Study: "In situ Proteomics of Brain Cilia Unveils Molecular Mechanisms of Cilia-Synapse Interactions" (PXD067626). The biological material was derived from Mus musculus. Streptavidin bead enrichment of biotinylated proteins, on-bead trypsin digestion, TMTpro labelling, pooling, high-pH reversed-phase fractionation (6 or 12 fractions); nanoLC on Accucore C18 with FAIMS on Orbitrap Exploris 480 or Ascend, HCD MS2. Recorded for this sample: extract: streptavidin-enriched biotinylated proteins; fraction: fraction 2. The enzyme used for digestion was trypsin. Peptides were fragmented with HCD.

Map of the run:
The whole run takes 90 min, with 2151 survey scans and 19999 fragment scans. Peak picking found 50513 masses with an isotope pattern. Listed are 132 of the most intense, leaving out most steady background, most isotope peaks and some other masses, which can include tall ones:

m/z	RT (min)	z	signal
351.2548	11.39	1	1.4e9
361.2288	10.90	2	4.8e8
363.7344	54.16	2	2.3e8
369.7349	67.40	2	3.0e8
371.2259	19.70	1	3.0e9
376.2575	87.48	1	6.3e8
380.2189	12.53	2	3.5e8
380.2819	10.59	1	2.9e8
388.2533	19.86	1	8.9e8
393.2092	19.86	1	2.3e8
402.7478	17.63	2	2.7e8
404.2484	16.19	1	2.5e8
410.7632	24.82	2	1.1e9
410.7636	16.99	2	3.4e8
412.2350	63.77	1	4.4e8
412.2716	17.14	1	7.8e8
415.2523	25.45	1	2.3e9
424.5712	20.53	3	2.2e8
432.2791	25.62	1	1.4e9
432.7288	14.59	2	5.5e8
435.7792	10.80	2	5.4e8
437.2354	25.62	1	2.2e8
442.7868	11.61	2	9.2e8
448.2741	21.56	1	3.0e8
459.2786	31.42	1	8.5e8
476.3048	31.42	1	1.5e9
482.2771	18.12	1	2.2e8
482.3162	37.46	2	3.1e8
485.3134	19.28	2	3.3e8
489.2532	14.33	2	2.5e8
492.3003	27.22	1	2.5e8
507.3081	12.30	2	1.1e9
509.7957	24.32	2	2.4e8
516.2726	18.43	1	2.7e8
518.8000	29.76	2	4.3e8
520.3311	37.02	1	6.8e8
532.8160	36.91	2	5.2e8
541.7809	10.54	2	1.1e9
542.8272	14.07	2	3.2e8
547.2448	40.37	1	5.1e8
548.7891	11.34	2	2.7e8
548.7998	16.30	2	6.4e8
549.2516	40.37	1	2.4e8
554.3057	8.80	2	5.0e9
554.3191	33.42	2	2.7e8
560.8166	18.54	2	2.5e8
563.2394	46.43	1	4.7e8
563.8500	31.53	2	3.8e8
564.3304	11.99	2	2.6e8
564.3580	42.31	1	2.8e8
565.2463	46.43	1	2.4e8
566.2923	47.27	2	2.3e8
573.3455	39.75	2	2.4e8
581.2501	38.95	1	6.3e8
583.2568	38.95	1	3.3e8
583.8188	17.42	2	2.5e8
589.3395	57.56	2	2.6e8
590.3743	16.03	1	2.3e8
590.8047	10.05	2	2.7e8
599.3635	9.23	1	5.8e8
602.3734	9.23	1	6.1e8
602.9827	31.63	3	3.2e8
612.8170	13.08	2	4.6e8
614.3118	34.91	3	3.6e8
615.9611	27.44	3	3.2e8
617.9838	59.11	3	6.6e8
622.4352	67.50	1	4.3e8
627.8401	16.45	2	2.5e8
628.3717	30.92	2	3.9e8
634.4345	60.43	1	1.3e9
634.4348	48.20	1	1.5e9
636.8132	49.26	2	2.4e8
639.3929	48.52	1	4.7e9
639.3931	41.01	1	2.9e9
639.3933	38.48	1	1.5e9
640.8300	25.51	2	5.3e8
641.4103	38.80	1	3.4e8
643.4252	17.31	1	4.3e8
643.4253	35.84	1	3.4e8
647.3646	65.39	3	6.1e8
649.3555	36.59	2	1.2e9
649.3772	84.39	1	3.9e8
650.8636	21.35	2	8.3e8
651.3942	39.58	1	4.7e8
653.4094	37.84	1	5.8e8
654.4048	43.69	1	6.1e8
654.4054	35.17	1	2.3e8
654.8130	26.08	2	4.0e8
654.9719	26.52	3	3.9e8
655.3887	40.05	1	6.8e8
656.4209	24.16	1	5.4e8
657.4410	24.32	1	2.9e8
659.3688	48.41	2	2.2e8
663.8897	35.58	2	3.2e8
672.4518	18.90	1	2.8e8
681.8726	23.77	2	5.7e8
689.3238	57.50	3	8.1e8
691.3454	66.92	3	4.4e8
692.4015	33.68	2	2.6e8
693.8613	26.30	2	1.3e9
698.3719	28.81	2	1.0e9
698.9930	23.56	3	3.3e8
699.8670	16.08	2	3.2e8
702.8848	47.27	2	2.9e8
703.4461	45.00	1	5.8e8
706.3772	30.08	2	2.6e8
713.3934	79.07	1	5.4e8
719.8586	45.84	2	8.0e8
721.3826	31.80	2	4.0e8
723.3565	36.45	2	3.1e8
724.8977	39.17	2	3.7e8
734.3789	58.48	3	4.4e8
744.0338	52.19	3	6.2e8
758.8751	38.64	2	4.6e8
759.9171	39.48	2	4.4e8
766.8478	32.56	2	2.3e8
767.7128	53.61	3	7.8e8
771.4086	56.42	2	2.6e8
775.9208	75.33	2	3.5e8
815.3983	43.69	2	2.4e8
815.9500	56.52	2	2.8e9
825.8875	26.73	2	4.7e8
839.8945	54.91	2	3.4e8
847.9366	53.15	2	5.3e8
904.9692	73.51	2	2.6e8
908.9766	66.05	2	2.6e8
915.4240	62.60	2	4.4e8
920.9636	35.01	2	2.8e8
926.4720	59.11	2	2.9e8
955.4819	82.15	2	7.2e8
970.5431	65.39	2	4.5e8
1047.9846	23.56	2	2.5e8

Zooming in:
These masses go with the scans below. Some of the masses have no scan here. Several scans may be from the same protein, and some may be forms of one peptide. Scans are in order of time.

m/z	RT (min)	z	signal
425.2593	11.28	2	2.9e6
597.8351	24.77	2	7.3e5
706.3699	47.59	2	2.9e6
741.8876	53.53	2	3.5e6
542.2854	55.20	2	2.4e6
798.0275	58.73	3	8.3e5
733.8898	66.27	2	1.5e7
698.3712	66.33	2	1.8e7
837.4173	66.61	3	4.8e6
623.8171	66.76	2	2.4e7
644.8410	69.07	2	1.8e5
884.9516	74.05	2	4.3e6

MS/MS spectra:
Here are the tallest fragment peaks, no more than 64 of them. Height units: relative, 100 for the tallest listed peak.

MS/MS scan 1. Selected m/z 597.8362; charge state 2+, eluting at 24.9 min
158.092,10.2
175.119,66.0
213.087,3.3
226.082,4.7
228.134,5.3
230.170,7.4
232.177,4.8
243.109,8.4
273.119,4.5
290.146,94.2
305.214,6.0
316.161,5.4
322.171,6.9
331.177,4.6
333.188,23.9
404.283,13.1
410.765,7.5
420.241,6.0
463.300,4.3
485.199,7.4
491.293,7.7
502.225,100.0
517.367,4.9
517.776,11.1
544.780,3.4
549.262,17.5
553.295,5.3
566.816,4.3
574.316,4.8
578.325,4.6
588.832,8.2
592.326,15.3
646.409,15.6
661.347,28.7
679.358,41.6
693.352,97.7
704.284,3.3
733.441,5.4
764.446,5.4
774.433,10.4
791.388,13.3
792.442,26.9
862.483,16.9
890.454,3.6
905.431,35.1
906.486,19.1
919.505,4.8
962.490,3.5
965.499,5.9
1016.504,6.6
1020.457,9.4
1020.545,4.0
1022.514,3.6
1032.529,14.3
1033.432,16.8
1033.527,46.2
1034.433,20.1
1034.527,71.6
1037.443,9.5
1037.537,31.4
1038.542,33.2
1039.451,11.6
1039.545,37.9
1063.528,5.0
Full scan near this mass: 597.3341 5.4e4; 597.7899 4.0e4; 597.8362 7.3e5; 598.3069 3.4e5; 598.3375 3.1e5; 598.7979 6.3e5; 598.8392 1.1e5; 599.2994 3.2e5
Top hit: (+304.21)-VLESEGTR
Posterior probability: 99%
Ions assigned:
175.119  y1
333.188  y3
549.262  y5
862.483  b5
646.409  b3
791.388  y7
404.283  b1
158.092  y1-17
588.832  prec-18^2
305.214  cleaved tag
316.161  y3-17
733.441  b4
517.367  b2
919.505  b6
1020.545  b7

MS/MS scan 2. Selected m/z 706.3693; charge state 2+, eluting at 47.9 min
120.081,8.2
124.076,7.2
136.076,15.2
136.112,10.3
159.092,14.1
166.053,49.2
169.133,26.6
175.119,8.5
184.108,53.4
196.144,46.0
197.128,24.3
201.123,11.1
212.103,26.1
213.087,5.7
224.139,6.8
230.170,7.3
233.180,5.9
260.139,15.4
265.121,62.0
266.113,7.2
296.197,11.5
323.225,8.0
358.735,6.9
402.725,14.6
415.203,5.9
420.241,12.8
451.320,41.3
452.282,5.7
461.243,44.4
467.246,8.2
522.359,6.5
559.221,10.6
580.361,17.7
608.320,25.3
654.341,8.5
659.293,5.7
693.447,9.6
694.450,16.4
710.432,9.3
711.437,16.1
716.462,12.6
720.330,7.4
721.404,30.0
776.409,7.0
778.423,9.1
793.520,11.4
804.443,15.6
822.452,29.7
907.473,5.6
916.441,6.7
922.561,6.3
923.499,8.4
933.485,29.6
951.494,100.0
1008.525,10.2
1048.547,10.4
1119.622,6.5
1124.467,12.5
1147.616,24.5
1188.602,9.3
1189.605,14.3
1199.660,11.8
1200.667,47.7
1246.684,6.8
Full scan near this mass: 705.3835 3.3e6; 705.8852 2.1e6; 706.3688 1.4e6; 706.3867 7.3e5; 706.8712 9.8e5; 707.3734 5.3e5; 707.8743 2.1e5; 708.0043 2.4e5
Top hit: (+304.21)-DSTLTEPVVM(+15.99)
Posterior probability: 99%
Ions assigned:
951.494  b6
265.121  y2
166.053  y1
461.243  y4
721.404  b4
822.452  b5
933.485  b6-18
608.320  b3
1147.616  b8
804.443  b5-18
420.241  b1
296.197  int PVV
201.123  y2-64
1048.547  b7
923.499  a6
1246.684  b9
1119.622  a8

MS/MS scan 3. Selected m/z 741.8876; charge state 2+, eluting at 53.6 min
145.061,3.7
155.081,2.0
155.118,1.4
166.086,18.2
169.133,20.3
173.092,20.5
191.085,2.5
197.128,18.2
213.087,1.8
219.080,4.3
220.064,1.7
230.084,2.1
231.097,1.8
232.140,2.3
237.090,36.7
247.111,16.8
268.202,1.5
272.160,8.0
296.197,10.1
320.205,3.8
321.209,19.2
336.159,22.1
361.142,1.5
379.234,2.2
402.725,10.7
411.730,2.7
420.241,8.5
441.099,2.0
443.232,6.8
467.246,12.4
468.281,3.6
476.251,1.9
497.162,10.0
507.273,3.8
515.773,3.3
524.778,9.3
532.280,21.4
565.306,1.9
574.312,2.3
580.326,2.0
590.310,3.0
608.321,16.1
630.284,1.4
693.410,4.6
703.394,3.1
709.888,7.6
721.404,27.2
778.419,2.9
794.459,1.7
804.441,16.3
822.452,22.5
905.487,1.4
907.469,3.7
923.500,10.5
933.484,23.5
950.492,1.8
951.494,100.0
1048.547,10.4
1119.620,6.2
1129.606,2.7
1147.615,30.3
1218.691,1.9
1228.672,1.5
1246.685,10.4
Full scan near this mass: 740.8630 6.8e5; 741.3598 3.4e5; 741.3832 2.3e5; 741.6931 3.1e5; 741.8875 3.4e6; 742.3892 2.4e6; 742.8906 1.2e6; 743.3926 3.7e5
Against scan 2, the neutral mass is about 71.04 Da heavier. Shared peaks include that scan's b1, b3, b4, b5, b6, b7, b8 and b9. Shifted by that mass: scan 2's y1 to 237.090 (y2 here), y2 to 336.159 (y3 here), y4 to 532.280 (y5 here).
Top hit: (+304.21)-DSTLTEPVVM(+15.99)A
Posterior probability: 99%
Ions assigned:
951.494  b6
237.090  y2
1147.615  b8
721.404  b4
933.484  b6-18
822.452  b5
336.159  y3
532.280  y5
173.092  y2-64
169.133  int PV-28
197.128  int PV
247.111  int VM(+15.99)
804.441  b5-18
608.321  b3
923.500  a6
1246.685  b9
1048.547  b7
296.197  int PVV
420.241  b1
272.160  y3-64
709.888  prec-64^2
443.232  int PVVM(+15.99)
1119.620  a8
693.410  a4
219.080  y2-18
507.273  b2
468.281  y5-64
703.394  b4-18
590.310  b3-18
1129.606  b8-18
580.326  a3
1218.691  a9
231.097  int TE
213.087  int TE-18
794.459  a5
1228.672  b9-18

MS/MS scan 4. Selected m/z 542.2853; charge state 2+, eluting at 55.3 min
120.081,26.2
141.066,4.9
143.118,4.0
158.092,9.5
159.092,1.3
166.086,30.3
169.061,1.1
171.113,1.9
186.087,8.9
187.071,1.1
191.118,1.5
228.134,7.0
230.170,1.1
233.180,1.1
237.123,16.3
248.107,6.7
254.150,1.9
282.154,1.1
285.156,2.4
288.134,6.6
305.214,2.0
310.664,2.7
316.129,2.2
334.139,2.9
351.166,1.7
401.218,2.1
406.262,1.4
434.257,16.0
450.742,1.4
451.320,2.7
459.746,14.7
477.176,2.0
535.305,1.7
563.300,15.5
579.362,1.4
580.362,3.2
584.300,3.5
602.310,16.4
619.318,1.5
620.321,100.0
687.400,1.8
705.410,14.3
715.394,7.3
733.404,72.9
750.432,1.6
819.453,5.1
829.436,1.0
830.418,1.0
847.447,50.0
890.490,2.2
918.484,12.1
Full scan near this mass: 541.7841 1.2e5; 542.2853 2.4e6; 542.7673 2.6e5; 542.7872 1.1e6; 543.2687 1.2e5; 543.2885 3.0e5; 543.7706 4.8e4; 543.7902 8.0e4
Top hit: (+304.21)-EEGLNAF
Posterior probability: 99%
Ions assigned:
620.321  b3
733.404  b4
847.447  b5
166.086  y1
120.081  immonium F
602.310  b3-18
237.123  y2
434.257  b1
563.300  b2
705.410  a4
918.484  b6
158.092  int NA-28
186.087  int NA
715.394  b4-18
228.134  int LN
819.453  a5
143.118  int GL-28
334.139  y3-17
285.156  int GLN
890.490  a6
305.214  cleaved tag
171.113  int GL
535.305  a2
351.166  y3
406.262  a1
169.061  int EG-18
187.071  int EG
829.436  b5-18
830.418  b5-17

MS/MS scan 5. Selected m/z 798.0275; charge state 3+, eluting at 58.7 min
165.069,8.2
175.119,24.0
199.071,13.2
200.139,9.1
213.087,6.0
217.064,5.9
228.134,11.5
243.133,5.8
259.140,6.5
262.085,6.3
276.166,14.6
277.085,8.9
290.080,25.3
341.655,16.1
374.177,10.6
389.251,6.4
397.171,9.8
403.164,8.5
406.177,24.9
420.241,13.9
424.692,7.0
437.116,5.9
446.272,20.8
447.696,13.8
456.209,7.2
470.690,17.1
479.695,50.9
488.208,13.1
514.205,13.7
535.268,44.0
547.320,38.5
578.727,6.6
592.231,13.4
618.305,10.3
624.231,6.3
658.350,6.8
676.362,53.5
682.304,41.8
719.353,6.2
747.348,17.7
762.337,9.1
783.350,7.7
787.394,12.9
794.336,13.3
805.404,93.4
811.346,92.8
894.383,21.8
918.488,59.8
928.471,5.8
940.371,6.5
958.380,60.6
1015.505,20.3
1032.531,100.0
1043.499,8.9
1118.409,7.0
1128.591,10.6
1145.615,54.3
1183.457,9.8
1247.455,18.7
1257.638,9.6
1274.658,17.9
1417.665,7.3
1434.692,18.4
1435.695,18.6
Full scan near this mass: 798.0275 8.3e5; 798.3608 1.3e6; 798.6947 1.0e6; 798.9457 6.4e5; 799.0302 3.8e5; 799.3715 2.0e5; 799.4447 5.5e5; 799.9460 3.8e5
Top hit: (+304.21)-DDM(+15.99)EM(+15.99)C(+57.02)ELNLEETGLTR
Posterior probability: 99%
Ions assigned:
1032.531  y9
805.404  y7
811.346  b4
958.380  b5
918.488  y8
1145.615  y10
676.362  y6
535.268  b2
682.304  b3
547.320  y5
290.080  int C(+57.02)E
175.119  y1
894.383  b5-64
446.272  y4
1015.505  y9-17
1247.455  b7
1435.695  y12 iso1
1434.692  y12
1274.658  y11
747.348  b4-64
276.166  y2
420.241  b1
787.394  y7-18
228.134  int LN
1128.591  y10-17
618.305  b3-64
1183.457  b7-64
1257.638  y11-17
200.139  int LN-28
277.085  int M(+15.99)E
403.164  int C(+57.02)EL
783.350  a4
1417.665  y12-17
1118.409  b6
658.350  y6-18
259.140  y2-17
940.371  b5-18
389.251  y3
262.085  int C(+57.02)E-28
437.116  int EM(+15.99)C(+57.02)
243.133  int EL

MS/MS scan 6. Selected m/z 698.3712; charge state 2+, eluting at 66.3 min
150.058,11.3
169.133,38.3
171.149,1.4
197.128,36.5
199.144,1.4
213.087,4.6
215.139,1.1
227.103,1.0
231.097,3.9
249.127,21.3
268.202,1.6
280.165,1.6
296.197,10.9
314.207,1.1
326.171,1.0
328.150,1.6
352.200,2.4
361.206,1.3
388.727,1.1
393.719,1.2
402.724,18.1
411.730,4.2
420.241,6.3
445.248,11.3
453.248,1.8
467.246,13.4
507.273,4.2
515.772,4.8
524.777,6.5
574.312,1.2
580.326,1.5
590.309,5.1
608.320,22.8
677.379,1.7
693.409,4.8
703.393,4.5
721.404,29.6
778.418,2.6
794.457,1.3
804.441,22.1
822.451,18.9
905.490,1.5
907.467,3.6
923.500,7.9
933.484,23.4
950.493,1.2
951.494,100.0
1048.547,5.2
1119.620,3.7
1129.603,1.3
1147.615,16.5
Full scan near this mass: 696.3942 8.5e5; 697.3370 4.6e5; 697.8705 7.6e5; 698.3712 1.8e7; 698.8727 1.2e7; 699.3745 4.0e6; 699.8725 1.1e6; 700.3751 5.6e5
Compared with scan 2, this peptide measures about 16.00 Da lighter. Shared peaks include scan 2's b1, b3, b4, b5, b6, b7 and b8. Shifted by that mass: scan 2's y1 to 150.058, y2 to 249.127, y4 to 445.248.
Top hit: (+304.21)-DSTLTEPVVM
Posterior probability: 99%
Ions assigned:
951.494  b6
169.133  int PV-28
197.128  int PV
721.404  b4
933.484  b6-18
608.320  b3
804.441  b5-18
249.127  y2
822.451  b5
1147.615  b8
150.058  y1
445.248  y4
296.197  int PVV
923.500  a6
420.241  b1
1048.547  b7
590.309  b3-18
693.409  a4
213.087  int TE-18
703.393  b4-18
507.273  b2
231.097  int TE
1119.620  a8
328.150  int TEP
580.326  a3
171.149  int VV-28
199.144  int VV
794.457  a5
1129.603  b8-18
215.139  int TL
227.103  int EP
326.171  int EPV

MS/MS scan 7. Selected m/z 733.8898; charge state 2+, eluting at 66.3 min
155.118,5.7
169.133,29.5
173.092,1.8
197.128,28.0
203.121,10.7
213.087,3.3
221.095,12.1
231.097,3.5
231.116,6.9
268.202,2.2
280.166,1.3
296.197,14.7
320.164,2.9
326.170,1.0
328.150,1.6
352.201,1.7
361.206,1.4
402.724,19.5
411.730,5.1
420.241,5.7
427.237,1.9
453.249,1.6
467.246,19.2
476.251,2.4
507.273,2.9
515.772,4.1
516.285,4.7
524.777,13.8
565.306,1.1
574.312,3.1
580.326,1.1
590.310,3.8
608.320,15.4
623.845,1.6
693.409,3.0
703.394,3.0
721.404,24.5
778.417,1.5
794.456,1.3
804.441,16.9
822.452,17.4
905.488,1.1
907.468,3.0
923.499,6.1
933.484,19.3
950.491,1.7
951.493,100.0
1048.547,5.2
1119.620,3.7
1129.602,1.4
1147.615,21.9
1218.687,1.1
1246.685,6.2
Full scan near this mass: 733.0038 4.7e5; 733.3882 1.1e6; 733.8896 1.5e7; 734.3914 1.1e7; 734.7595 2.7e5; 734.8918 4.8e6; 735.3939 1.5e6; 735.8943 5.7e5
Relative to scan 3, this peptide measures about 16.00 Da lighter. Shared peaks include scan 3's b2, b3, b4, b5, b6, b7, b8 and b9. Moved by the same mass: that scan's y2 to 221.095, y3 to 320.164, y5 to 516.285.
Top hit: (+304.21)-DSTLTEPVVMA
Posterior probability: 99%
Ions assigned:
951.493  b6
169.133  int PV-28
197.128  int PV
721.404  b4
1147.615  b8
933.484  b6-18
822.452  b5
804.441  b5-18
608.320  b3
296.197  int PVV
221.095  y2
203.121  int VM-28
231.116  int VM
1246.685  b9
923.499  a6
420.241  b1
1048.547  b7
516.285  y5
590.310  b3-18
1119.620  a8
231.097  int TE
213.087  int TE-18
703.394  b4-18
693.409  a4
507.273  b2
320.164  y3
427.237  int PVVM
328.150  int TEP
1129.602  b8-18
794.456  a5
580.326  a3
1218.687  a9
326.170  int EPV

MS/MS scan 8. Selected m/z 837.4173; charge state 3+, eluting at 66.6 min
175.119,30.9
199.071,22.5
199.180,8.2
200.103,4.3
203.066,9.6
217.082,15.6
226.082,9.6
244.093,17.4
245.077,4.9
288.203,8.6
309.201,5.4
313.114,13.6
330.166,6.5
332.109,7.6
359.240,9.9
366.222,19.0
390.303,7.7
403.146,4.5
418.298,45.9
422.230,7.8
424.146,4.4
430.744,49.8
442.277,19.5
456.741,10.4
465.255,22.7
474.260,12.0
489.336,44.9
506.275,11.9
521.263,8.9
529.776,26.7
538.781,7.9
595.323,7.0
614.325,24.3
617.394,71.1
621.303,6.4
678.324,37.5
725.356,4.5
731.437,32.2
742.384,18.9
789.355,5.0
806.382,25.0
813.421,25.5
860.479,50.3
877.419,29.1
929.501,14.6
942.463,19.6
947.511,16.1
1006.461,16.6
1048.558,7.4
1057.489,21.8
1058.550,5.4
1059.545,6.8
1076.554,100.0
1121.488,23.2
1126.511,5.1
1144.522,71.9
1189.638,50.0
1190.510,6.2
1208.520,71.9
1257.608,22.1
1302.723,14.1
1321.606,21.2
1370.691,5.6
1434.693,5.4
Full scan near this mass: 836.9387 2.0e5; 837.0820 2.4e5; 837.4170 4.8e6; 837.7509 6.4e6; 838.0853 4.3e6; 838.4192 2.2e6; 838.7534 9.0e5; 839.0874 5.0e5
Top hit: (+304.21)-IAQNESELISDEAQGDM(+15.99)ALR
Posterior probability: 99%
Ions assigned:
1076.554  b7
1144.522  y11-64
1208.520  y11
617.394  b3
860.479  b5
1189.638  b8
418.298  b1
489.336  b2
678.324  y6
731.437  b4
175.119  y1
877.419  y8
813.421  y8-64
806.382  y7
614.325  y6-64
1121.488  y10
199.071  int ES-18
1257.608  y12-64
1057.489  y10-64
1321.606  y12
942.463  y9-64
442.277  y4-64
742.384  y7-64
244.093  int NE
1006.461  y9
947.511  b6
217.082  int ES
929.501  b6-18
1302.723  b9
506.275  y4
359.240  y3
203.066  int SD
226.082  int NE-18
288.203  y2
390.303  a1
332.109  int SDE
1048.558  a7
1059.545  b7-18 iso1
330.166  int SEL
621.303  y5
1190.510  y11-18
1370.691  y13-64
1058.550  b7-18
1434.693  y13
789.355  y7-17
245.077  int DE
403.146  int SDEA
200.103  int AQ

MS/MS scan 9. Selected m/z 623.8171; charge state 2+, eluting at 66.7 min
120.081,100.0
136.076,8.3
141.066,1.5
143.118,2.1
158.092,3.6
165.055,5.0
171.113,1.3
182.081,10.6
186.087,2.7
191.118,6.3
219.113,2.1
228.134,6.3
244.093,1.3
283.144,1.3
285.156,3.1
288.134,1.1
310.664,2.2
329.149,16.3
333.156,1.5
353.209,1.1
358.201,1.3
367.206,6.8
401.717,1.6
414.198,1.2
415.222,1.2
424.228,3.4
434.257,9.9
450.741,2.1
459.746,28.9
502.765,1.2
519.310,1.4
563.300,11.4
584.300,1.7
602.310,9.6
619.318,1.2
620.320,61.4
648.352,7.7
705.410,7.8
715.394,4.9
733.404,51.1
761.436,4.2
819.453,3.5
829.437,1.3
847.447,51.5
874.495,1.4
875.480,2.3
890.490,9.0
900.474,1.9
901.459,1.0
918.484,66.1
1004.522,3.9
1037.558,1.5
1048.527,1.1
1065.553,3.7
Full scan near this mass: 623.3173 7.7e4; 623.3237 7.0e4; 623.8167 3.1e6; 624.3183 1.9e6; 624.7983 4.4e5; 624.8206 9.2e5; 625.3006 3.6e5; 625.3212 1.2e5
Compared with scan 4, the neutral mass is about 163.06 Da heavier. The peaks in common include that scan's b1, b2, b3, b4, b5 and b6. Shifted by that mass: that scan's y1 to 329.149 (y2 here).
Top hit: (+304.21)-EEGLNAFY
Posterior probability: 99%
Ions assigned:
120.081  immonium F
918.484  b6
620.320  b3
847.447  b5
733.404  b4
329.149  y2
563.300  b2
182.081  y1
434.257  b1
602.310  b3-18
890.490  a6
136.076  immonium Y
705.410  a4
228.134  int LN
191.118  int AF-28
715.394  b4-18
1065.553  b7
158.092  int NA-28
819.453  a5
285.156  int GLN
186.087  int NA
143.118  int GL-28
219.113  int AF
900.474  b6-18
1037.558  a7
333.156  int NAF
171.113  int GL
829.437  b5-18
414.198  int EGLN
1048.527  b7-17
901.459  b6-17

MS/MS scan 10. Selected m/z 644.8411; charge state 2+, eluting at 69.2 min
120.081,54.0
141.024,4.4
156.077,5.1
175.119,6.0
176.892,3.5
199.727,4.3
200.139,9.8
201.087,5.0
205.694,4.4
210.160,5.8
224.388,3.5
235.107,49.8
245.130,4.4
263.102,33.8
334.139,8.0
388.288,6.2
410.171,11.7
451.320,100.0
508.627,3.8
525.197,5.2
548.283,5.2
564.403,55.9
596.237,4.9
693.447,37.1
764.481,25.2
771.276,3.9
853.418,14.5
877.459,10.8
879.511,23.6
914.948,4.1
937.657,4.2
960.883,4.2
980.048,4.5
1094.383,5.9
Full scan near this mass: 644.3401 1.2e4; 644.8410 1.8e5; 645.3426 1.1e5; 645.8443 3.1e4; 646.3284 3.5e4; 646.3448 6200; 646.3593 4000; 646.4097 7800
Top hit: DFFDAEIK(+304.21)
Posterior probability: 99%
Ions assigned:
451.320  y1
564.403  y2
120.081  immonium F
235.107  a2
693.447  y3
263.102  b2
764.481  y4
879.511  y5
410.171  b3
334.139  int FDA
525.197  b4
201.087  int AE
596.237  b5

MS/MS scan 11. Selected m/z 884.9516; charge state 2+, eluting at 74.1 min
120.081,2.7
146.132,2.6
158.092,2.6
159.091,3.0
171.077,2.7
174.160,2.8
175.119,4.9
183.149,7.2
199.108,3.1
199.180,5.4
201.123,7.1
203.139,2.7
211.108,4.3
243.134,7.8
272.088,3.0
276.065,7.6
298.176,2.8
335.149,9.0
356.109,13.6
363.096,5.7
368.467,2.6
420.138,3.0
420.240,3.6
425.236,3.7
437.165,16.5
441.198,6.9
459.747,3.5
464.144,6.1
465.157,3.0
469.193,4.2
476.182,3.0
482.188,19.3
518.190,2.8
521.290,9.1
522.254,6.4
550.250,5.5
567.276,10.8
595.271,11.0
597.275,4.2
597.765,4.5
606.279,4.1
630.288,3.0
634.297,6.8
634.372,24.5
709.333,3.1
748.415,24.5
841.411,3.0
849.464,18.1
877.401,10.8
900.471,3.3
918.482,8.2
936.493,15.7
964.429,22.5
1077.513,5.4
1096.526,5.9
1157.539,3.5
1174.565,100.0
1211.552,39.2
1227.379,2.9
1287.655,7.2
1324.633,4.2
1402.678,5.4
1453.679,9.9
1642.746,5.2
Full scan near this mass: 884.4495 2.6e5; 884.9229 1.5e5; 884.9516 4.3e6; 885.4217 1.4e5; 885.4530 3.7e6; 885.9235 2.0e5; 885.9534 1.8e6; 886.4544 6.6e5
Top hit: (+304.21)-DTINTSC(+57.02)DIELLA
Posterior probability: 99%
Ions assigned:
1211.552  b8
634.372  b3
748.415  b4
849.464  b5
936.493  b6
1453.679  b10
521.290  b2
918.482  b6-18
464.144  int TSC(+57.02)D
1096.526  b7
363.096  int SC(+57.02)D
1324.633  b9
420.240  b1
476.182  int SC(+57.02)DI
518.190  int C(+57.02)DIE
203.139  y2

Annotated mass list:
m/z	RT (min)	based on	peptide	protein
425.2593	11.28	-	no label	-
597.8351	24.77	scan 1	(+304.21)-VLESEGTR	Stoml2
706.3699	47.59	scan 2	(+304.21)-DSTLTEPVVM(+15.99)	Ppp2r5c
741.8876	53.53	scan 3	(+304.21)-DSTLTEPVVM(+15.99)A	Ppp2r5c
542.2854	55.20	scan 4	(+304.21)-EEGLNAF	Slc25a3
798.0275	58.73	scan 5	(+304.21)-DDM(+15.99)EM(+15.99)C(+57.02)ELNLEETGLTR	Myo6
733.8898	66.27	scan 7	(+304.21)-DSTLTEPVVMA	Ppp2r5c
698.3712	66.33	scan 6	(+304.21)-DSTLTEPVVM	Ppp2r5c
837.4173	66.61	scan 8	(+304.21)-IAQNESELISDEAQGDM(+15.99)ALR	Myo6
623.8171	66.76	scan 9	(+304.21)-EEGLNAFY	Slc25a3
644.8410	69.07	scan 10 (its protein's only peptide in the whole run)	DFFDAEIK(+304.21)	Eprs1 (rests on one peptide)
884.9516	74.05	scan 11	(+304.21)-DTINTSC(+57.02)DIELLA	Myo6

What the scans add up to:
- Scans 2, 3, 6 and 7: 2 peptides of Serine/threonine-protein phosphatase 2A 56 kDa regulatory subunit gamma isoform (Ppp2r5c, Q60996). These scans cover residues 278-288 of its 524 residues.
- Scans 4 and 9: 2 peptides of Solute carrier family 25 member 3 (Slc25a3, Q8VEM8). These scans cover residues 205-212 of its 357 residues.
- Scans 5, 8 and 11: 3 peptides of Unconventional myosin-VI (Myo6, Q64331). These scans cover residues 1016-1035, 1064-1076 and 1199-1215 of its 1262 residues.